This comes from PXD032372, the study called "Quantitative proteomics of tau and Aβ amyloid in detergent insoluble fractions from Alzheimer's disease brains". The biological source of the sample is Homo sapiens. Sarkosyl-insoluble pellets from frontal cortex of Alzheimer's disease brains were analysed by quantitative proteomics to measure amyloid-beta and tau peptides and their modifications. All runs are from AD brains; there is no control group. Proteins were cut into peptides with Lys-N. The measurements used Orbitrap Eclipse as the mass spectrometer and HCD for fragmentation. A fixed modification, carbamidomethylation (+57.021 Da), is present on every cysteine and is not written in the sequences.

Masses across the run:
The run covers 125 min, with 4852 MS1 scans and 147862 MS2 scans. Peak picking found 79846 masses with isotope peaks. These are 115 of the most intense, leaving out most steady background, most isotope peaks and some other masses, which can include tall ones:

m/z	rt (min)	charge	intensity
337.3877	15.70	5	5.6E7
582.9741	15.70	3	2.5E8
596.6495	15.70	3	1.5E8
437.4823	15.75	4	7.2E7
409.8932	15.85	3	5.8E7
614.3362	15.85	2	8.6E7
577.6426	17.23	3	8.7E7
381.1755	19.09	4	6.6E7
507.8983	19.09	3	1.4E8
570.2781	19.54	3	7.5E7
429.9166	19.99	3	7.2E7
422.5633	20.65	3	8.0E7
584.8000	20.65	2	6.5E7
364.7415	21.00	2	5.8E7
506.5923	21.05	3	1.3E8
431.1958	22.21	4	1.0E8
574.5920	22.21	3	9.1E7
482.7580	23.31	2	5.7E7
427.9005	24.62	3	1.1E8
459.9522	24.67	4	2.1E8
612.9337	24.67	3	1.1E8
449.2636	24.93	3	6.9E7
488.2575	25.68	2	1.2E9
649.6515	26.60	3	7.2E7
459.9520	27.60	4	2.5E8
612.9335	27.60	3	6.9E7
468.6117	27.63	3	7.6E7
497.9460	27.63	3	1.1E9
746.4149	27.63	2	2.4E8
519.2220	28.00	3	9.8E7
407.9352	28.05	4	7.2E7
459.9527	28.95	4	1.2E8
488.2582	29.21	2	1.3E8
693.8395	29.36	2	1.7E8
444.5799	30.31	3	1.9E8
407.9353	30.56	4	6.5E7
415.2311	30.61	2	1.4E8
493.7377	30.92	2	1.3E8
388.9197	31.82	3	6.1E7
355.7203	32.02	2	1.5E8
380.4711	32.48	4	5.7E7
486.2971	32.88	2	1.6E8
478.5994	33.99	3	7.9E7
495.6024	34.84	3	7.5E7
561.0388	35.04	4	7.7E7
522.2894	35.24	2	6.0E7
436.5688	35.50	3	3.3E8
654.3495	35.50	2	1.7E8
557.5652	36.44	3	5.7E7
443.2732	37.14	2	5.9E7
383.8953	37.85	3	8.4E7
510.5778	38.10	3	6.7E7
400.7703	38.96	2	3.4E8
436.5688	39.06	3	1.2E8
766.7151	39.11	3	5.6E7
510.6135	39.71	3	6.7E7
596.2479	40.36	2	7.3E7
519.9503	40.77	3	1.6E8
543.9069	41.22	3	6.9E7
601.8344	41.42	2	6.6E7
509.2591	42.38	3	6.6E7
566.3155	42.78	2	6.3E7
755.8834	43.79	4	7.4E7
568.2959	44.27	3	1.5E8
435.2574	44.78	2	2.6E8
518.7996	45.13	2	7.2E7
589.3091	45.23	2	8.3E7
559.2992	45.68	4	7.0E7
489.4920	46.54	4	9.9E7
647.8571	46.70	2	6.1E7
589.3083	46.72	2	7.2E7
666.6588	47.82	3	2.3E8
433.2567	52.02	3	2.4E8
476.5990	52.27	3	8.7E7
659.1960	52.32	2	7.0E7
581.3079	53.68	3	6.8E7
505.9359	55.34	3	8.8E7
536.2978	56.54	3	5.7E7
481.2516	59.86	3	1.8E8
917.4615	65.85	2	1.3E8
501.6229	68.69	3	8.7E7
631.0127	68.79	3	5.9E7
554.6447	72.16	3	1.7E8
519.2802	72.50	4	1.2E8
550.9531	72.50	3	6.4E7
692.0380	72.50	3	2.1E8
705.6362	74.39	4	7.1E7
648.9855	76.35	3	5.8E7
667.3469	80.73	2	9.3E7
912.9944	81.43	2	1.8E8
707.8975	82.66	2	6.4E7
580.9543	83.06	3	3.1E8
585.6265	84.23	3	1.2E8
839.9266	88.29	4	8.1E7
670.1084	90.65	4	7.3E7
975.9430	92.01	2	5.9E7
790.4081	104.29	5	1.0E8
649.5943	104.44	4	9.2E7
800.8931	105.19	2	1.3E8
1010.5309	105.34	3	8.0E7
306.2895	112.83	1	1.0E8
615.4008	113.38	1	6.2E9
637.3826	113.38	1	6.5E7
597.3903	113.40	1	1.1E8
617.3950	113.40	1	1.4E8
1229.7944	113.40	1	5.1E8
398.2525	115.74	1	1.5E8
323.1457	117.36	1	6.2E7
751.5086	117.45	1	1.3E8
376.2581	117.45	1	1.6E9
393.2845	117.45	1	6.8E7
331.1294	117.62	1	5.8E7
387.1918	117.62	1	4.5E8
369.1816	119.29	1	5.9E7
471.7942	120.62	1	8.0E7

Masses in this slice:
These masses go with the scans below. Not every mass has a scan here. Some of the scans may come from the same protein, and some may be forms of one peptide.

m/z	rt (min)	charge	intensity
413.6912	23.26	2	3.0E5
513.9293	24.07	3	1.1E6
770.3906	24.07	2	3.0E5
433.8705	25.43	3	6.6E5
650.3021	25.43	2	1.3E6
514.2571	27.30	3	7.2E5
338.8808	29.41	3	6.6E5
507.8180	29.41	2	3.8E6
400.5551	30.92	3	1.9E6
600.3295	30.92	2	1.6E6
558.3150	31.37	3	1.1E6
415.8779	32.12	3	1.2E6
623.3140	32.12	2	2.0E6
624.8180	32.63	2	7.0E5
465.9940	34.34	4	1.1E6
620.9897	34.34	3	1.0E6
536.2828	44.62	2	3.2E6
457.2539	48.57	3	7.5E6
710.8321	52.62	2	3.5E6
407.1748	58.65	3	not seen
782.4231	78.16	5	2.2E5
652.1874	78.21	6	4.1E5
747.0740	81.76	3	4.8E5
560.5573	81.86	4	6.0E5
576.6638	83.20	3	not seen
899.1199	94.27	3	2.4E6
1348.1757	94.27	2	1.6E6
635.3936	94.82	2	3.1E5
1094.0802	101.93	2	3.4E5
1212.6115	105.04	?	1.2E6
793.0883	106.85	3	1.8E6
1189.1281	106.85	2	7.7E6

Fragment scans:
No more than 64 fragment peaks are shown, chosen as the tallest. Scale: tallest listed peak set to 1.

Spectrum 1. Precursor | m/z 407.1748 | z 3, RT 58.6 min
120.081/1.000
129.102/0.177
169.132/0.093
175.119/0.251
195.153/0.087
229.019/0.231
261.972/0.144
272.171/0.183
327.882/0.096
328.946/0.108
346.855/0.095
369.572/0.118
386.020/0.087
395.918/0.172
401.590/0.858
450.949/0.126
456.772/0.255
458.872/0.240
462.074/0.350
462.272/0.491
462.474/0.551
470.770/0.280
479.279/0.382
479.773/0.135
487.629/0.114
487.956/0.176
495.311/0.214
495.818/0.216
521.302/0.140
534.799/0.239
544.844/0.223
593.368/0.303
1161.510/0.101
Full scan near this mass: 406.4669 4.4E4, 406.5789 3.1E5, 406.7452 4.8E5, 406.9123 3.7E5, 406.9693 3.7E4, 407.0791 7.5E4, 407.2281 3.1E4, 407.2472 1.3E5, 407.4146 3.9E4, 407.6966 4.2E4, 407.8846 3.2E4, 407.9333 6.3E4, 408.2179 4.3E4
What each peak is: none
Top hit: no confident match

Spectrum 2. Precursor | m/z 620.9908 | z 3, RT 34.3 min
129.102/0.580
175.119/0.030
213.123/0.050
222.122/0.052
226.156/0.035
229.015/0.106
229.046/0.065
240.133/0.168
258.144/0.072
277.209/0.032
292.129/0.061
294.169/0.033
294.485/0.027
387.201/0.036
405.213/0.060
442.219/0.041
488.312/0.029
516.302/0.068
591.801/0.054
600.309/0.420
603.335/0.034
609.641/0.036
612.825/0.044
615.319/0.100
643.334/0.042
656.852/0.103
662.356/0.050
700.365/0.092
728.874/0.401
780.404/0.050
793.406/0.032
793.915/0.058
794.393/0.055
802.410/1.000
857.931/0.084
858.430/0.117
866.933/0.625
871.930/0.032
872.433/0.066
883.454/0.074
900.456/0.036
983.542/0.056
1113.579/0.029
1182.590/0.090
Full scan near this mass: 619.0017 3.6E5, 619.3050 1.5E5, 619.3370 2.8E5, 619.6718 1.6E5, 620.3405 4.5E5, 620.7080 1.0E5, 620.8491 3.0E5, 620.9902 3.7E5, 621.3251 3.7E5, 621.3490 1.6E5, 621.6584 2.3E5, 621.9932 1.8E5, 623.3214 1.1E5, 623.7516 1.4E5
What each peak is:
175.12  y1
240.13  b2-H2O
258.14  b2
292.13  internal FGS
294.17  y4++
387.20  b3-H2O
405.21  b3
442.22  y7-NH3++
591.80  y10-NH3++
600.31  y10++
615.32  precursor-NH3+++
656.85  y11++
662.36  b6
700.37  y12++
728.87  y13++
793.41  y14-H2O++
793.92  y14-H2O++ iso1
802.41  y14++
857.93  y15-H2O++
858.43  y15-NH3++
866.93  y15++
900.46  y7
1182.59  y10-NH3
Top hit: KEFGSLPTTPSEQRQR, near certain, 99%
Source protein: Syntaxin-7 (STX7, O15400)

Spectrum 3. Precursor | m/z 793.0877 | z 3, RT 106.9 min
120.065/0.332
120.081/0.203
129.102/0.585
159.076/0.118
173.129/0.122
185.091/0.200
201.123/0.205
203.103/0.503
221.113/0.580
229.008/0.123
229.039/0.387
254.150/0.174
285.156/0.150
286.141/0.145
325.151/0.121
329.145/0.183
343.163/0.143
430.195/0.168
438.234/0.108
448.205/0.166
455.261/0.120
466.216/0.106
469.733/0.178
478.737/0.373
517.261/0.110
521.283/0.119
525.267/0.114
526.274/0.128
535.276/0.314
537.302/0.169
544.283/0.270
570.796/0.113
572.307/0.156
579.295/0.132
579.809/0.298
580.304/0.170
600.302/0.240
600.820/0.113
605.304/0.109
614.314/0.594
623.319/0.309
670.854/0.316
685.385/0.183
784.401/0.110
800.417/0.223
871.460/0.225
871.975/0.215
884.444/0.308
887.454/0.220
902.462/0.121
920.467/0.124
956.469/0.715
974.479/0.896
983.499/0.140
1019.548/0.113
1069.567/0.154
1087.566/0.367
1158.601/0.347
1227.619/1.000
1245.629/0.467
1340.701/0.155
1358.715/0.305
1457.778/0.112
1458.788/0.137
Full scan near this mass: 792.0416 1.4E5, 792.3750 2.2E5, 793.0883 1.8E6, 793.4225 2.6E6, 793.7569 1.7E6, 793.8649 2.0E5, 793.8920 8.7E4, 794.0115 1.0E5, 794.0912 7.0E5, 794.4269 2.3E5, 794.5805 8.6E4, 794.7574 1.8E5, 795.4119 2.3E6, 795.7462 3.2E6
What each peak is:
120.07  y1
159.08  internal AS
173.13  internal SL-CO
201.12  internal SL
203.10  y2-H2O
221.11  y2
285.16  internal GNL
448.21  y5-H2O
466.22  y5
478.74  b10-H2O++
535.28  b11-H2O++
544.28  b11++
570.80  b12-H2O++
572.31  b6
579.30  y6
579.81  b12++
614.31  b13-H2O++
623.32  b13++
670.85  b14-H2O++
685.39  b7
800.42  b8
871.46  b18++
887.45  b9
902.46  y10-H2O
920.47  y10
956.47  b10-H2O
974.48  b10
1019.55  y11
1069.57  b11-H2O
1087.57  b11
1158.60  b12
1227.62  b13-H2O
1245.63  b13
1340.70  b14-H2O
1358.72  b14
1457.78  b15
1458.79  b15 iso1
Top hit: KALGSDLDSSLASLVGNLGISGTTT, near certain, 99%
Source protein: Clathrin coat assembly protein AP180 (SNAP91, O60641)

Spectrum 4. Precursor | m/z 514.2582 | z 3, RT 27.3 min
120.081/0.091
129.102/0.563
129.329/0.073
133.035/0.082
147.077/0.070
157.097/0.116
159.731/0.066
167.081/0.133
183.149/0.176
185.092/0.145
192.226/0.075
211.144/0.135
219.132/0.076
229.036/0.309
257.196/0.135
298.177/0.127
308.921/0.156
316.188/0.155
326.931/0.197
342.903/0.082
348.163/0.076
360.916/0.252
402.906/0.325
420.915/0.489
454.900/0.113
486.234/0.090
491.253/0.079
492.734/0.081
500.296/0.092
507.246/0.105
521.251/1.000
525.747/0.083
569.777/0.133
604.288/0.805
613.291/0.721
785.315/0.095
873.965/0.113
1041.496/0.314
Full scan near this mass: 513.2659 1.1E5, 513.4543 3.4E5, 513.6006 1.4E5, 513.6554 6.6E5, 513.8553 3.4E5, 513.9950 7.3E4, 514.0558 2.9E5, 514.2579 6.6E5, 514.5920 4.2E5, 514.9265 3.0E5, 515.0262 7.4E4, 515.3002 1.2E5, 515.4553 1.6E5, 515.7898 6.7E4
What each peak is:
129.10  b2++
157.10  internal PS-CO
167.08  internal PS-H2O
183.15  internal PL-CO
185.09  internal PS
211.14  internal PL
219.13  y2
257.20  b2
298.18  y3-H2O
316.19  y3
521.25  b11++
569.78  b12++
604.29  b13-H2O++
613.29  b13++
1041.50  b11
Top hit: KKPGN(deam)NEGSGAPSPLS, toss-up, 40%; KKPGNN(deam)EGSGAPSPLS, toss-up, 40%
These differ only in where the modification sits.
Source protein: Clathrin coat assembly protein AP180 (SNAP91, O60641)

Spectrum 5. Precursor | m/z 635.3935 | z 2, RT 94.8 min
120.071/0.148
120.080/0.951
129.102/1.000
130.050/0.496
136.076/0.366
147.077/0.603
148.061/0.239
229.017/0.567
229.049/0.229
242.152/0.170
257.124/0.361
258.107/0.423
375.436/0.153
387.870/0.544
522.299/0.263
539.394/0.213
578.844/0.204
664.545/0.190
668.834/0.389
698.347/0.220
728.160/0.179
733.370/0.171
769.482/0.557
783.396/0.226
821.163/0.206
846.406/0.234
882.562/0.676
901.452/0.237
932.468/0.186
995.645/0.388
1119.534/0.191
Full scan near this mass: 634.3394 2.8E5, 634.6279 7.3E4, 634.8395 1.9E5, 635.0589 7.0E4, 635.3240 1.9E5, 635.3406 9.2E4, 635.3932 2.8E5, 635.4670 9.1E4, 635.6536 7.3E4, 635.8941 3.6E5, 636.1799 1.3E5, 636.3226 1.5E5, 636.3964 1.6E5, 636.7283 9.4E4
What each peak is:
130.05  y1-NH3
147.08  y1
257.12  y2-H2O
258.11  y2-NH3
539.39  b5
769.48  b7
882.56  b8
995.65  b9
Top hit: KLLAITELLQQ, near certain, 99%
Source protein: Ras GTPase-activating protein 1 (RASA1, P20936)

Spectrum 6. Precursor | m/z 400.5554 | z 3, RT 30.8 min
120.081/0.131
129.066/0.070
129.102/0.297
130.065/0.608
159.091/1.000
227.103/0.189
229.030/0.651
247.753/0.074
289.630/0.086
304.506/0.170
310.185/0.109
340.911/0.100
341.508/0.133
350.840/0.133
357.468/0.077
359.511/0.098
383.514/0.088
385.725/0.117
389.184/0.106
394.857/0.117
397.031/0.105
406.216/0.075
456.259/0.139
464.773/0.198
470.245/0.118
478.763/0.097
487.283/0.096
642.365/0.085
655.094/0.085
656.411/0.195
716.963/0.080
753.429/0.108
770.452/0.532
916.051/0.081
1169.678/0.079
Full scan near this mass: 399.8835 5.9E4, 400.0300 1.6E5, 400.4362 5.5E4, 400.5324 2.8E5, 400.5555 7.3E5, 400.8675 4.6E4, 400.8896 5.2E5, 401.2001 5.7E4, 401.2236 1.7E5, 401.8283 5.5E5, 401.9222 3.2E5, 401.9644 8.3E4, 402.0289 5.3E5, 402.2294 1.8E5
What each peak is:
129.10  b2++
159.09  imm. W
227.10  y2-NH3
385.73  b8++
478.76  b9++
656.41  b7
753.43  b8-NH3
770.45  b8
Top hit: KKLTGGANWQP, very likely, 90%
Source protein: Clathrin coat assembly protein AP180 (SNAP91, O60641)

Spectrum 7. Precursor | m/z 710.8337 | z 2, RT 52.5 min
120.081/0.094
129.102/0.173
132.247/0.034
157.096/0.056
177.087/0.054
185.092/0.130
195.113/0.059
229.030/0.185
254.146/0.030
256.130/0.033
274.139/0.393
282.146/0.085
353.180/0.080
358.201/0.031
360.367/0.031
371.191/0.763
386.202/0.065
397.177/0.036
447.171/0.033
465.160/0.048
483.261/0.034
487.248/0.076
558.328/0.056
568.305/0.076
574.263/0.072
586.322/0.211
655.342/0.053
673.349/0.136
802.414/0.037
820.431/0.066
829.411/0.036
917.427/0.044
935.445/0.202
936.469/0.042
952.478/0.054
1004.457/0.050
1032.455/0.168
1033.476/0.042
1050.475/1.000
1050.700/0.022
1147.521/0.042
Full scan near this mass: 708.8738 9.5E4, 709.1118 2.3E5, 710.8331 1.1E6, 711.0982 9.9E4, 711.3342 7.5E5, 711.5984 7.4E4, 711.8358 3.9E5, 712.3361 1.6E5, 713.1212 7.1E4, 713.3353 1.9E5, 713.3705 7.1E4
What each peak is:
120.08  imm. F
157.10  internal PS-CO
177.09  y2
185.09  internal PS
195.11  internal PP
256.13  y3-H2O
274.14  y3
282.15  internal PPS
353.18  y4-H2O
371.19  y4
386.20  b4
465.16  internal SFDD
487.25  b5
568.31  b6-H2O
574.26  b11++
586.32  b6
655.34  b7-H2O
673.35  b7
802.41  b8-H2O
820.43  b8
917.43  b9-H2O
935.45  b9
1032.46  b10-H2O
1050.48  b10
1147.52  b11
Top hit: KGEATVSFDDPPSA, near certain, 99%
Source protein: RNA-binding protein FUS (FUS, P35637) (or a close relative)

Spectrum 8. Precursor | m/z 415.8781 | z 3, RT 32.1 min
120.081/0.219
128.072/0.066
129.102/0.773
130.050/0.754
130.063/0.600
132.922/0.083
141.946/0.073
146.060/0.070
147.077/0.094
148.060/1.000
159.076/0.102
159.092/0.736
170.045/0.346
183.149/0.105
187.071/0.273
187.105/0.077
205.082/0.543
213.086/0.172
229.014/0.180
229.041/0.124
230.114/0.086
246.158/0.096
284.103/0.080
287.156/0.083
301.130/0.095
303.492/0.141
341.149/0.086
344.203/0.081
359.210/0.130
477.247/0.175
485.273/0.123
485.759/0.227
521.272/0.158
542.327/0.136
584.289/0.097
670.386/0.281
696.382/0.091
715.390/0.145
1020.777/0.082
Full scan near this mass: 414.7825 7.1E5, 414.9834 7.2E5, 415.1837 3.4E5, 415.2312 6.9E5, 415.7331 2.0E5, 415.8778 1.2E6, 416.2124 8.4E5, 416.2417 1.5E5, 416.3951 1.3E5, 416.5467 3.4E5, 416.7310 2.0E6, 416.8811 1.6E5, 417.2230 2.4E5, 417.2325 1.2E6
What each peak is:
129.10  b2++
130.05  y1-H2O
148.06  y1
159.09  imm. W
187.07  y2-H2O
205.08  y2
301.13  internal WN
477.25  b8-NH3++
485.76  b8++
521.27  b9++
542.33  b5
670.39  b6
Top hit: KKGDLQWNAGE, near certain, 99%
Source protein: Clathrin coat assembly protein AP180 (SNAP91, O60641)

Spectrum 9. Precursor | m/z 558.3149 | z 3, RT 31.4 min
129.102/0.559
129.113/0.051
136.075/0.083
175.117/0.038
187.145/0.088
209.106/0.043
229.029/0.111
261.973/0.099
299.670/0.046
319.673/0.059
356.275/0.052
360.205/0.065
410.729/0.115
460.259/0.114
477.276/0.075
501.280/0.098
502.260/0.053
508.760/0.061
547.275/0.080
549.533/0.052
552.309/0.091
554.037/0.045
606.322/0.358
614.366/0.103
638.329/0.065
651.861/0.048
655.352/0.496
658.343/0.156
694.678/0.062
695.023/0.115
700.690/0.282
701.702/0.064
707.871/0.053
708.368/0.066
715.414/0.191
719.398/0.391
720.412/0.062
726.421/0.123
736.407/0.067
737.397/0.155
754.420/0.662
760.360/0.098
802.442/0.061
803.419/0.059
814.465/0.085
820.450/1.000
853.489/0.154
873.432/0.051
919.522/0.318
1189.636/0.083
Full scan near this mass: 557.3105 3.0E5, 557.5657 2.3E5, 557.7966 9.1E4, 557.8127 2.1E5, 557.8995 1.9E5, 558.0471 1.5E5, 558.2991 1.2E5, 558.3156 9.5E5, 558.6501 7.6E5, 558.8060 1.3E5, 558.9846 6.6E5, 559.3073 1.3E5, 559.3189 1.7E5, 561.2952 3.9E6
What each peak is:
129.11  imm. R
299.67  b7++
360.21  y6++
410.73  y7++
460.26  y8++
477.28  y4
501.28  y9-NH3++
552.31  precursor-H2O+++
606.32  y5
638.33  b8-NH3
651.86  y13++
655.35  b8
719.40  y6
720.41  b15++
726.42  a9
736.41  b9-H2O
737.40  y15++
754.42  b9
802.44  y7-H2O
803.42  y7-NH3
820.45  y7
853.49  b10
919.52  y8
1189.64  y12
Top hit: KAGNLGGGVVTIERSKS, near certain, 99%
Source protein: Large ribosomal subunit protein eL22 (RPL22, P35268)

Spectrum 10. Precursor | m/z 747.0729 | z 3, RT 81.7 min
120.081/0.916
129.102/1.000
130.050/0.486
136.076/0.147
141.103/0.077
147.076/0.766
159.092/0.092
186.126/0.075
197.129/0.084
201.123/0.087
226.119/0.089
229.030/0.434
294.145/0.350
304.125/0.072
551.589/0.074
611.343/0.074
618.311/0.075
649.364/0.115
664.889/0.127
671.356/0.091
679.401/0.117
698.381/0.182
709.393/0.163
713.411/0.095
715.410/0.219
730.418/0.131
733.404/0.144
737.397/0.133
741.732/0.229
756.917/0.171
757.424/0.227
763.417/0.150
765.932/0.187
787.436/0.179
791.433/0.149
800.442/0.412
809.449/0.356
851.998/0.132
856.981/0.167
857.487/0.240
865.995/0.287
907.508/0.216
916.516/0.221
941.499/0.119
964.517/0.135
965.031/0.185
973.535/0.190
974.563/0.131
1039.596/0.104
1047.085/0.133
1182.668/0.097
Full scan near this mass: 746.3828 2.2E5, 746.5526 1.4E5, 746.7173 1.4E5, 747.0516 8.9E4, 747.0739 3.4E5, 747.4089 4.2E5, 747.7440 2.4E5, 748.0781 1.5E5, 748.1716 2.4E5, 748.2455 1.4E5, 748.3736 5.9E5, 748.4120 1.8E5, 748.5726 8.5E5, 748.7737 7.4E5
What each peak is:
120.08  imm. F
130.05  y1-NH3
147.08  y1
201.12  internal SL
294.15  y2
664.89  b11++
715.41  b12++
757.42  b13-NH3++
765.93  b13++
800.44  b14-H2O++
809.45  b14++
856.98  b15-H2O++
857.49  b15-NH3++
866.00  b15++
907.51  b16-H2O++
916.52  b16++
965.03  b17-NH3++
973.54  b17++
1047.09  b18++
Top hit: KIQKDRLVAEFTTSLTNFQ, very likely, 90%
Source protein: Syntaxin-7 (STX7, O15400)

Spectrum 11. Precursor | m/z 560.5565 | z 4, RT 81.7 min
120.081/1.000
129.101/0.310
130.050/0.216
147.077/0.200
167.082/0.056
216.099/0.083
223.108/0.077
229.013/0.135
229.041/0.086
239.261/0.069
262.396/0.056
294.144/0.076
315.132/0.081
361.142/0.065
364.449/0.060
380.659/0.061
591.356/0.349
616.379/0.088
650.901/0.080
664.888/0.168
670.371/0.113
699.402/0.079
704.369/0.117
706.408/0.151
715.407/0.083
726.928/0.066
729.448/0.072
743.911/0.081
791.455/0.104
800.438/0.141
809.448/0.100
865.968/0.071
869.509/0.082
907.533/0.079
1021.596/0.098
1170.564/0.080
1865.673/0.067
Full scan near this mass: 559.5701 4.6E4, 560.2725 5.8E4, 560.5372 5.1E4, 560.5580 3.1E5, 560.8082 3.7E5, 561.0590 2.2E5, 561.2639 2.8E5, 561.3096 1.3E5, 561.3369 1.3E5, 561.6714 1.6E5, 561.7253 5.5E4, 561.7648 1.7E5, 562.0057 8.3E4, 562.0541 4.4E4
The same neutral mass as scan 10, at another charge and at about the same time. Recurring here: that scan's b11++, b12++, b14++, y1 and y2.
What each peak is:
120.08  imm. F
130.05  y1-NH3
147.08  y1
216.10  internal TN
294.14  y2
591.36  b10++
664.89  b11++
704.37  y18+++
706.41  b12-H2O++
715.41  b12++
800.44  b14-H2O++
809.45  b14++
Top hit: KIQKDRLVAEFTTSLTNFQ, very likely, 90%
Source protein: Syntaxin-7 (STX7, O15400)

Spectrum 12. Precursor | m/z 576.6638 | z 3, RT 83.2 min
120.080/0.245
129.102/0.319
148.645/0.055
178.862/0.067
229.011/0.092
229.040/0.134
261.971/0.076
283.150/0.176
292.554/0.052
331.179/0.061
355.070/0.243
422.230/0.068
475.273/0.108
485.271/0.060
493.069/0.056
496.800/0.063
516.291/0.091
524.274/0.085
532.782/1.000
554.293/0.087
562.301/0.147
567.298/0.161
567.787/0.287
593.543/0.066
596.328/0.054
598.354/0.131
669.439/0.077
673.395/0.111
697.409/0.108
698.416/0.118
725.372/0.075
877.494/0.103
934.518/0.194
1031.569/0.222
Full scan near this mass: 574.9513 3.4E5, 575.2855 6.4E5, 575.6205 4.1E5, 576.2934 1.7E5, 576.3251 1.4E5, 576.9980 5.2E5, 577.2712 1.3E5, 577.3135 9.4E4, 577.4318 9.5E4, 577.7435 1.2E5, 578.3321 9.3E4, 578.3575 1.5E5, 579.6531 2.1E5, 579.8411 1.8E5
What each peak is:
120.08  imm. F
485.27  b5
516.29  y11++
598.35  b6
673.40  y7
698.42  y15-H2O++
877.49  y9
934.52  y10
1031.57  y11
Top hit: KADGILVPGGFGIRGTLG, very likely, 90%
Source protein: CTP synthase 2 (CTPS2, Q9NRF8)

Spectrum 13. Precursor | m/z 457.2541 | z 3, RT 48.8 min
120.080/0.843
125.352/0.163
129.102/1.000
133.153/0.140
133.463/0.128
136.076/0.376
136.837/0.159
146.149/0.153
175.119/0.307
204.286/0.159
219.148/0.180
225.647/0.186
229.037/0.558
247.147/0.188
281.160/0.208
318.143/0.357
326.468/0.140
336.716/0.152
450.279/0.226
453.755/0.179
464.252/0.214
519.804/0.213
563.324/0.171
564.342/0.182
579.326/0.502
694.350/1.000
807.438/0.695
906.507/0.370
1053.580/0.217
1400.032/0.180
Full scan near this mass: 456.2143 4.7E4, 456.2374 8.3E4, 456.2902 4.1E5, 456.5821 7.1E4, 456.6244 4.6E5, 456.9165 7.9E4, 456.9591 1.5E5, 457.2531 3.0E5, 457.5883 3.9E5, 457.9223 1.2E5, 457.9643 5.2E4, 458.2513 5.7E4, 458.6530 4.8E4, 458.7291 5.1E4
What each peak is:
120.08  imm. F
175.12  y1
219.15  internal FV-CO
225.65  y3++
247.15  internal FV
281.16  y4-H2O++
450.28  y3
453.76  y7++
464.25  b4
563.32  b5
579.33  y4
694.35  y5
807.44  y6
906.51  y7
1053.58  y8
Top hit: KSTFVLDEFKR, near certain, 99%
Source protein: Elongation factor 1-gamma (EEF1G, P26641)

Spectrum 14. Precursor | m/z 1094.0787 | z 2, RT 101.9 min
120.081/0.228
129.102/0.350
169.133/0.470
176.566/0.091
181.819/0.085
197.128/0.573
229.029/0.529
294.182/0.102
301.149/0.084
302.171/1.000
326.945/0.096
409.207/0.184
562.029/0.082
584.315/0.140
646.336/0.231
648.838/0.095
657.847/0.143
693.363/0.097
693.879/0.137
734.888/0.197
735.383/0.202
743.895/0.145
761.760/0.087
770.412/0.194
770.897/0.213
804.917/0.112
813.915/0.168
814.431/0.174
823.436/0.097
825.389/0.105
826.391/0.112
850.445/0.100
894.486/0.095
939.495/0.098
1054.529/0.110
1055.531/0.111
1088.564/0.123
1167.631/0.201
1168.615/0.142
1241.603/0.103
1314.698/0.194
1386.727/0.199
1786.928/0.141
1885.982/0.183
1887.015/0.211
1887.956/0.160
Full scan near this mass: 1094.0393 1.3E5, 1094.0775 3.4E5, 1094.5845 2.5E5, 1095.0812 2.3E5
What each peak is:
120.08  imm. F
169.13  internal PV-CO
197.13  internal PV
294.18  internal PPV
301.15  internal ASAA
302.17  y3
409.21  internal PPVD
584.32  b11++
646.34  b6
648.84  b12-H2O++
657.85  b12++
693.36  b13++
734.89  b14-H2O++
735.38  b14-NH3++
743.90  b14++
770.41  b15-H2O++
770.90  b15-NH3++
813.92  b16-H2O++
1054.53  b10
1055.53  b10 iso1
1167.63  b11
1314.70  b12
1786.93  b18
1885.98  b19
Top hit: KTIDTSPPVDLFATASAAVPVS, very likely, 90%
Source protein: Clathrin coat assembly protein AP180 (SNAP91, O60641)

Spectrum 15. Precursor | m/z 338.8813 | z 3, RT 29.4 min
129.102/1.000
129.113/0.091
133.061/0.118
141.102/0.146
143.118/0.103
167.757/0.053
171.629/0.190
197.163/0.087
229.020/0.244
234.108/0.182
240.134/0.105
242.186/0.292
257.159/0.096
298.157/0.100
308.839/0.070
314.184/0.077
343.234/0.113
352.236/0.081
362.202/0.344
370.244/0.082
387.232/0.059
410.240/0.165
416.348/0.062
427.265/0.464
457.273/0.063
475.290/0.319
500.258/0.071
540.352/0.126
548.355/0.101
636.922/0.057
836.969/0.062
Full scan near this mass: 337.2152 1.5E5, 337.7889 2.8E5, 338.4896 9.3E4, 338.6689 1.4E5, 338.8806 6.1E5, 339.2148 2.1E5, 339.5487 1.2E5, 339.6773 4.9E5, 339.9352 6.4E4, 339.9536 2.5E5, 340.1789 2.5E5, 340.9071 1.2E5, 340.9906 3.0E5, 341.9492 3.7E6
What each peak is:
133.06  y1
234.11  y2
240.13  b2-NH3
242.19  internal IK
257.16  b2
343.23  internal IKT
352.24  b3-H2O
362.20  y3
370.24  b3
410.24  b4-NH3
427.27  b4
457.27  y4-H2O
475.29  y4
540.35  b5
Top hit: KQIGIIKTN, near certain, 99%
Source protein: RNA-binding protein FUS (FUS, P35637) (or a close relative)

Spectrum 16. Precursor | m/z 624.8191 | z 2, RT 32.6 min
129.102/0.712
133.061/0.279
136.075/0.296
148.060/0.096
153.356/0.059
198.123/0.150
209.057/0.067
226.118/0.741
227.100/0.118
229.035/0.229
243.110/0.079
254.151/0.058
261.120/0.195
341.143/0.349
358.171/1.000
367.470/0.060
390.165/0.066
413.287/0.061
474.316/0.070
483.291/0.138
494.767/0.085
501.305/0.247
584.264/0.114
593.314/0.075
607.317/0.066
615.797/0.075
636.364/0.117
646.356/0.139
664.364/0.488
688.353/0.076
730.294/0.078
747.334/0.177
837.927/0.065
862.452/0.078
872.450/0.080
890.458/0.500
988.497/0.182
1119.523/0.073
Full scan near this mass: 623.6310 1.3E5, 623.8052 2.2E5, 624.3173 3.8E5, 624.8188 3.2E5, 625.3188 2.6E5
What each peak is: none
Top hit: no confident match

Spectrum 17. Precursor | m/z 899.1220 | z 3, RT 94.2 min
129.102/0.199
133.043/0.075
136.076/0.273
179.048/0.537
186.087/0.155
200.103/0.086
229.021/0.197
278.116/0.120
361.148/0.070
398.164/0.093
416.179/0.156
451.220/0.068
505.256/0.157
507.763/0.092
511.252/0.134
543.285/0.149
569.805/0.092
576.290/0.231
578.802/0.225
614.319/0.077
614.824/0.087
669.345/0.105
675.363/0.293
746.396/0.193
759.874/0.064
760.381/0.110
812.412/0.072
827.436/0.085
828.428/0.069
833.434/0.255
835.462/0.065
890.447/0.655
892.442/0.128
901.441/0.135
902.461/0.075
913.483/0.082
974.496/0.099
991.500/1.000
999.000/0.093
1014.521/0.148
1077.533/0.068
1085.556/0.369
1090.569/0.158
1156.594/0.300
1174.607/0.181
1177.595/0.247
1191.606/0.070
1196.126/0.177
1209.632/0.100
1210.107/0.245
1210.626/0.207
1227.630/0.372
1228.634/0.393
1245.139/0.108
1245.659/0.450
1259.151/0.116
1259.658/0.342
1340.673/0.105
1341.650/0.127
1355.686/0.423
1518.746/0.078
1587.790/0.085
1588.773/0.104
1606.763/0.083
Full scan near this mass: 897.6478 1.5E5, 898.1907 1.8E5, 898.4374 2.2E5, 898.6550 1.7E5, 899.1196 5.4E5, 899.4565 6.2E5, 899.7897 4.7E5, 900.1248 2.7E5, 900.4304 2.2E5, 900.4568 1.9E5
What each peak is:
133.04  imm. C(cam)
136.08  imm. Y
179.05  y1
186.09  internal GQ
200.10  internal AQ
278.12  y2
398.16  b4-H2O
416.18  b4
451.22  b8++
505.26  y4
507.76  b9++
511.25  b5-H2O
543.29  b10++
569.81  b11-H2O++
576.29  y5
578.80  b11++
614.32  b12++
614.82  b12++ iso1
669.35  b13-H2O++
675.36  y6
746.40  y7
759.87  b14++
760.38  b14++ iso1
833.43  y8
890.45  y9
901.44  b8
991.50  y10
1014.52  b9
1085.56  b10
1090.57  y11
1156.59  b11
1177.60  y12
1209.63  b24++
1227.63  b12
1228.63  b12 iso1
1259.15  b25++
1259.66  b25++ iso1
1340.67  y13
1355.69  b13
1518.75  b14
1587.79  b15-H2O
1588.77  b15-NH3
Top hit: (ac)-SGQTLTDRIAAAQYSVTGSAVARAVC, near certain, 99%
Source protein: Clathrin coat assembly protein AP180 (SNAP91, O60641)

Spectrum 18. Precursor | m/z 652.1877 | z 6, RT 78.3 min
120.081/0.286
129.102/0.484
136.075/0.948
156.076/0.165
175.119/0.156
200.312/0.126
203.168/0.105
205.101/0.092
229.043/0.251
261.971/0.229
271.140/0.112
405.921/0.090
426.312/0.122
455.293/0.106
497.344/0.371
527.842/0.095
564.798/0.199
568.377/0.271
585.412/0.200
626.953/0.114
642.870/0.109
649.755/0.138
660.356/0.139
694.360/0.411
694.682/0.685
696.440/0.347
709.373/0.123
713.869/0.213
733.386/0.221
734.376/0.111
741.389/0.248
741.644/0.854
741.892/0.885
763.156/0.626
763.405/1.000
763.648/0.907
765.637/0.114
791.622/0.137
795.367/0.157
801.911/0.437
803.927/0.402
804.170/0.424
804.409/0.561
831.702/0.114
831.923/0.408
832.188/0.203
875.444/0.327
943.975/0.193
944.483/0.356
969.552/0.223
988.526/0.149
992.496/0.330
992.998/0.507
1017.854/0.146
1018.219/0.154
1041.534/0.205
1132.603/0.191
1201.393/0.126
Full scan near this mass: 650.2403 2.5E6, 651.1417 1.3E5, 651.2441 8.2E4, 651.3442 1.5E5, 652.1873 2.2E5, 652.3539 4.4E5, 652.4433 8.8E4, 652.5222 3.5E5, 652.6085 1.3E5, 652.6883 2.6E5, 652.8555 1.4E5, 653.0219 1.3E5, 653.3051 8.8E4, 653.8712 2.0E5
What each peak is:
120.08  imm. F
136.08  imm. Y
175.12  y1
271.14  internal AAQ
426.31  b4
497.34  b5
568.38  b6
694.36  y17+++
696.44  b7
733.39  y12++
801.91  y13++
875.44  y14++
943.98  y15++
944.48  y15++ iso1
992.50  y16++
993.00  y16++ iso1
Top hit: KALIAAQYSGAQVRVLSAPPHFHFGQTNRTPEFLR, very likely, 90%
Source protein: Elongation factor 1-gamma (EEF1G, P26641)

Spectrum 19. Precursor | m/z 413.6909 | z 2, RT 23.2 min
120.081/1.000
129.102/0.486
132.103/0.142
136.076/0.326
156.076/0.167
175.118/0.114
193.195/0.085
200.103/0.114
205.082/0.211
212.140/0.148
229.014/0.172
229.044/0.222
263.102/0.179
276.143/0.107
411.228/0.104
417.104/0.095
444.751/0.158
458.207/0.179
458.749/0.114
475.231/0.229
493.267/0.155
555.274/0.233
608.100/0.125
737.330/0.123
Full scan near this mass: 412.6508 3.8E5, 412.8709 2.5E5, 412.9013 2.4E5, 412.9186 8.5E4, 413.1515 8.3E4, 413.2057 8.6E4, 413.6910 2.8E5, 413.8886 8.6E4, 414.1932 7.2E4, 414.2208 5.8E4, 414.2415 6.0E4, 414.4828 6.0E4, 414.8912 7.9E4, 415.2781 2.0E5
What each peak is:
120.08  imm. F
205.08  y2
212.14  b2-CH4SO
276.14  b2
458.21  b4-NH3
475.23  b4
737.33  b6
Top hit: KM(ox)AQFDA, very likely, 85%
Source protein: Elongation factor 1-gamma (EEF1G, P26641)

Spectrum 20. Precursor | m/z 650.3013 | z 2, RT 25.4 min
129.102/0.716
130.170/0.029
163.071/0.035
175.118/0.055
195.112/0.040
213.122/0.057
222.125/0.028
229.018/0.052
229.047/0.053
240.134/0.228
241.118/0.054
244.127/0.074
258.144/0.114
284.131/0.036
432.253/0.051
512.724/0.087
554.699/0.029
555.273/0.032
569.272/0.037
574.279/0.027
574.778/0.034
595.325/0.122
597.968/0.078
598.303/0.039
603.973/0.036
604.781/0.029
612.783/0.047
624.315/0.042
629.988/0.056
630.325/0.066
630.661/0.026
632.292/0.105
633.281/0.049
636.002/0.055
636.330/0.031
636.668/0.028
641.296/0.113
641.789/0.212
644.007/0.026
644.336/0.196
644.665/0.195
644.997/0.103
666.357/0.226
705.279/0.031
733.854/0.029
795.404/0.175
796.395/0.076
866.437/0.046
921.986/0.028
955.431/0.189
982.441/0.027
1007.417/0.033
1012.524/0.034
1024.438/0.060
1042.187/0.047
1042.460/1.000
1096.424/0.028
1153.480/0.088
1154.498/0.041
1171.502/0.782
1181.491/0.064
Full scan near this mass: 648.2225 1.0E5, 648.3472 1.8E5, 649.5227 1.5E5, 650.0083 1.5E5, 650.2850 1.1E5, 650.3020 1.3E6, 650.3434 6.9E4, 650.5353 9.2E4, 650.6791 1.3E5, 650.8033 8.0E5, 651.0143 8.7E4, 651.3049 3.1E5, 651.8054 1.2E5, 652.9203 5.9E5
What each peak is:
163.07  y2
240.13  b2-H2O
241.12  b2-NH3
258.14  b2
432.25  y4
512.72  b8++
569.27  b9++
595.33  y5
612.78  b10++
641.30  precursor-H2O++
641.79  precursor-NH3++
666.36  y6
705.28  b6
795.40  y7
955.43  y8
1007.42  b8-NH3
1024.44  b8
1042.46  y9
1153.48  y10-H2O
1154.50  y10-NH3
1171.50  y10
Top hit: KESCEAYRLSG, near certain, 99%
Source protein: Contactin-associated protein 1 (CNTNAP1, P78357)

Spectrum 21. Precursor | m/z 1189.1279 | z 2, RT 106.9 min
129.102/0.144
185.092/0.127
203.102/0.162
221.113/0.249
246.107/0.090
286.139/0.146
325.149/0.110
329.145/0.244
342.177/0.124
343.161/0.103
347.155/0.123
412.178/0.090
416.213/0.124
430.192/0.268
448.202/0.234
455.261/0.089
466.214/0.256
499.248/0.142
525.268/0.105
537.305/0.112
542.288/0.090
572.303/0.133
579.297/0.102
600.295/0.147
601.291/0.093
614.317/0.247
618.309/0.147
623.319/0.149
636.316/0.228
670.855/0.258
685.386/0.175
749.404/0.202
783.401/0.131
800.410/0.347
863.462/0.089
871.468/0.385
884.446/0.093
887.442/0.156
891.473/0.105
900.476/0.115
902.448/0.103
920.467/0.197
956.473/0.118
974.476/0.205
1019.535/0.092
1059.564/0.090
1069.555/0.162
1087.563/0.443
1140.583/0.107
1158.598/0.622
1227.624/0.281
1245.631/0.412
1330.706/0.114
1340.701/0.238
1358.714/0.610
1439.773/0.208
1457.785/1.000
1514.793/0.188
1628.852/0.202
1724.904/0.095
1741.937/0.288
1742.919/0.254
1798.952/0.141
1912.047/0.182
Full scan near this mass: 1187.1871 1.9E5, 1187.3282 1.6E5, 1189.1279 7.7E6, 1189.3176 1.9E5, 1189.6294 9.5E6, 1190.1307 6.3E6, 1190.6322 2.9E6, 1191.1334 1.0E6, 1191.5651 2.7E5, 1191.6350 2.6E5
The same neutral mass as scan 3, in a different charge state and at about the same time. The peaks in common include that scan's b14, b15, b18++, y2, y5, y6, y10 and y11.
What each peak is:
203.10  y2-H2O
221.11  y2
246.11  internal SGT
342.18  internal GNLG
347.16  internal SGTT
448.20  y5-H2O
466.21  y5
572.30  b6
579.30  y6
614.32  b13-H2O++
618.31  y7-H2O
623.32  b13++
636.32  y7
670.86  b14-H2O++
685.39  b7
749.40  y8
800.41  b8
871.47  b18++
887.44  b9
891.47  b19-NH3++
920.47  y10
956.47  b10-H2O
974.48  b10
1019.54  y11
1059.56  a11
1069.56  b11-H2O
1087.56  b11
1140.58  b12-H2O
1158.60  b12
1227.62  b13-H2O
1245.63  b13
1340.70  b14-H2O
1358.71  b14
1439.77  b15-H2O
1457.79  b15
1514.79  b16
1628.85  b17
1724.90  b18-NH3
1741.94  b18
1798.95  b19
1912.05  b20
Top hit: KALGSDLDSSLASLVGNLGISGTTT, near certain, 99%
Source protein: Clathrin coat assembly protein AP180 (SNAP91, O60641)

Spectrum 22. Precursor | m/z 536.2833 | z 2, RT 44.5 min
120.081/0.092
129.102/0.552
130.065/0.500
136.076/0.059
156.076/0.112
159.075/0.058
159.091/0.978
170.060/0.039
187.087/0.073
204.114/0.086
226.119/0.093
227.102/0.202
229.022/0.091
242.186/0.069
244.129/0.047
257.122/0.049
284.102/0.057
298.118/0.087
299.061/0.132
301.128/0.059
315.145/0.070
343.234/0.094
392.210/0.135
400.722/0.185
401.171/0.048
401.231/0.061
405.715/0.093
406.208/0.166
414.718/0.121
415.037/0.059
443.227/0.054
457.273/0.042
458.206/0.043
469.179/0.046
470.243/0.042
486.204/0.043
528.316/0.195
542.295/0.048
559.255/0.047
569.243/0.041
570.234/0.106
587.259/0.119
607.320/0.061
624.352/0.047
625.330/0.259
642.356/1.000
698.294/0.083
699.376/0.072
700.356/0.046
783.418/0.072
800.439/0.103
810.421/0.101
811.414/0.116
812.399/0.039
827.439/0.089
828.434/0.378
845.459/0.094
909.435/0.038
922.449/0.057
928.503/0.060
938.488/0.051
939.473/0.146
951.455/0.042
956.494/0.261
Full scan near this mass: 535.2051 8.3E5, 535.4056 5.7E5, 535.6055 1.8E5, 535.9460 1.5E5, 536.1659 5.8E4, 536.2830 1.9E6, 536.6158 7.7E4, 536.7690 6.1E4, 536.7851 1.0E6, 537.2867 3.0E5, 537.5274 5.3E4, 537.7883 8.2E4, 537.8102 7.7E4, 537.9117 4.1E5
Against scan 6, this peptide measures about 128.09 Da lighter. Shifted by that mass, divided by the ion's charge: that scan's b7 to 528.32 (b6 here), b8 to 642.36 (b7 here), b9++ to 414.72 (b8++ here).
What each peak is:
159.08  internal TG
159.09  imm. W
226.12  y2-H2O
227.10  y2-NH3
242.19  b2
244.13  y2
301.13  internal NW
315.15  internal WQ
343.23  b3
405.72  b8-H2O++
406.21  b8-NH3++
414.72  b8++
457.27  b5
470.24  b9-NH3++
528.32  b6
624.35  b7-H2O
625.33  b7-NH3
642.36  b7
800.44  a8
810.42  b8-H2O
811.41  b8-NH3
828.43  b8
928.50  a9
938.49  b9-H2O
939.47  b9-NH3
956.49  b9
Top hit: KLTGGANWQP, near certain, 99%
Source protein: Clathrin coat assembly protein AP180 (SNAP91, O60641)

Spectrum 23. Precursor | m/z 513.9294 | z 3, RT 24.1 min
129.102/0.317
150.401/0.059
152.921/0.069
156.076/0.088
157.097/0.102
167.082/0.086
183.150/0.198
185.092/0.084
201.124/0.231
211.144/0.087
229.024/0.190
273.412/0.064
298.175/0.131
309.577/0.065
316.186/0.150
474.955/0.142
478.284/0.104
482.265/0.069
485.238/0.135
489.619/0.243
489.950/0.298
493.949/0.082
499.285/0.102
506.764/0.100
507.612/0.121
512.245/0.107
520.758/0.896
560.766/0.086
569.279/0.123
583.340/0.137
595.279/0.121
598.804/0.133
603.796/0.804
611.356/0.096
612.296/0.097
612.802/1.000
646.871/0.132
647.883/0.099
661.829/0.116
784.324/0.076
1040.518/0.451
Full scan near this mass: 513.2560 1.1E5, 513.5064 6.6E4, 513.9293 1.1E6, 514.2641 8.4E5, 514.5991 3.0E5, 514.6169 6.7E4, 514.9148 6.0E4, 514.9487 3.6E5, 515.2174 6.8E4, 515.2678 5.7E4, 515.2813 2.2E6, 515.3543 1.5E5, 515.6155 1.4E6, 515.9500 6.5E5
What each peak is:
129.10  b2++
157.10  internal PS-CO
167.08  internal PS-H2O
183.15  internal PL-CO
185.09  internal PS
201.12  y2-H2O
211.14  internal PL
298.18  y3-H2O
316.19  y3
482.27  y5-H2O
485.24  b10++
512.25  b11-NH3++
520.76  b11++
560.77  b12-NH3++
569.28  b12++
603.80  b13-H2O++
612.80  b13++
1040.52  b11
Top hit: KKPGNNEGSGAPSPLS, very likely, 90%
Source protein: Clathrin coat assembly protein AP180 (SNAP91, O60641)

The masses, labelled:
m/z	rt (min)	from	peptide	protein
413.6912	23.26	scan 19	KM(ox)AQFDA	EEF1G
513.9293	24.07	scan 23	KKPGNNEGSGAPSPLS	SNAP91
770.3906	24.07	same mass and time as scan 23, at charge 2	KKPGNNEGSGAPSPLS	SNAP91
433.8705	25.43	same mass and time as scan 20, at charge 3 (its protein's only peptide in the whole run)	KESCEAYRLSG	CNTNAP1 (rests on one peptide)
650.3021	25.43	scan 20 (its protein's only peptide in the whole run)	KESCEAYRLSG	CNTNAP1 (rests on one peptide)
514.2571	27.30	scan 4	KKPGN(deam)NEGSGAPSPLS (site uncertain)	SNAP91
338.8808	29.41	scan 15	KQIGIIKTN	FUS (or a close relative)
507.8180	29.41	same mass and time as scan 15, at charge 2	KQIGIIKTN	FUS (or a close relative)
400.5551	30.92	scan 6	KKLTGGANWQP	SNAP91
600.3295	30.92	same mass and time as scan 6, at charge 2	KKLTGGANWQP	SNAP91
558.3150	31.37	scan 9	KAGNLGGGVVTIERSKS	RPL22
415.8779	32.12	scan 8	KKGDLQWNAGE	SNAP91
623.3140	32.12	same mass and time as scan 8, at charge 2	KKGDLQWNAGE	SNAP91
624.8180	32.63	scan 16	not assigned	-
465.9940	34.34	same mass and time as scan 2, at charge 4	KEFGSLPTTPSEQRQR	STX7
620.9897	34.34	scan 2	KEFGSLPTTPSEQRQR	STX7
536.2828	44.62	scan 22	KLTGGANWQP	SNAP91
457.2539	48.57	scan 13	KSTFVLDEFKR	EEF1G
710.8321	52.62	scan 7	KGEATVSFDDPPSA	FUS (or a close relative)
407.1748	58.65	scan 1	not assigned	-
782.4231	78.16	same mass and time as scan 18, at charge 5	KALIAAQYSGAQVRVLSAPPHFHFGQTNRTPEFLR	EEF1G
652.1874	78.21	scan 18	KALIAAQYSGAQVRVLSAPPHFHFGQTNRTPEFLR	EEF1G
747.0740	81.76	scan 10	KIQKDRLVAEFTTSLTNFQ	STX7
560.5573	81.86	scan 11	KIQKDRLVAEFTTSLTNFQ	STX7
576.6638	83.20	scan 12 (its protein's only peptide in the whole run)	KADGILVPGGFGIRGTLG	CTPS2 (rests on one peptide)
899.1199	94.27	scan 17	(ac)-SGQTLTDRIAAAQYSVTGSAVARAVC	SNAP91
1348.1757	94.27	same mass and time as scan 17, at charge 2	(ac)-SGQTLTDRIAAAQYSVTGSAVARAVC	SNAP91
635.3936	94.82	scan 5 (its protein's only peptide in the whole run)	KLLAITELLQQ	RASA1 (rests on one peptide)
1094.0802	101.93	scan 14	KTIDTSPPVDLFATASAAVPVS	SNAP91
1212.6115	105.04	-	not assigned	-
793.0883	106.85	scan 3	KALGSDLDSSLASLVGNLGISGTTT	SNAP91
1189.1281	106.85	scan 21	KALGSDLDSSLASLVGNLGISGTTT	SNAP91

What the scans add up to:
- Scans 2, 10 and 11: 2 peptides of Syntaxin-7 (STX7, O15400). These scans cover residues 71-105 of its 261 residues.
- Scans 3, 4, 6, 8, 14, 17, 21, 22 and 23: 7 peptides of Clathrin coat assembly protein AP180 (SNAP91, O60641). These scans cover residues 2-27, 288-303, 320-341 and 751-797 of its 907 residues.
- Scans 7 and 15: 2 peptides of RNA-binding protein FUS (FUS, P35637). These scans cover residues 306-314 and 334-347 of its 526 residues. Each could also come from a close relative.
- Scans 13, 18 and 19: 3 peptides of Elongation factor 1-gamma (EEF1G, P26641). These scans cover residues 17-51, 212-218 and 285-295 of its 437 residues.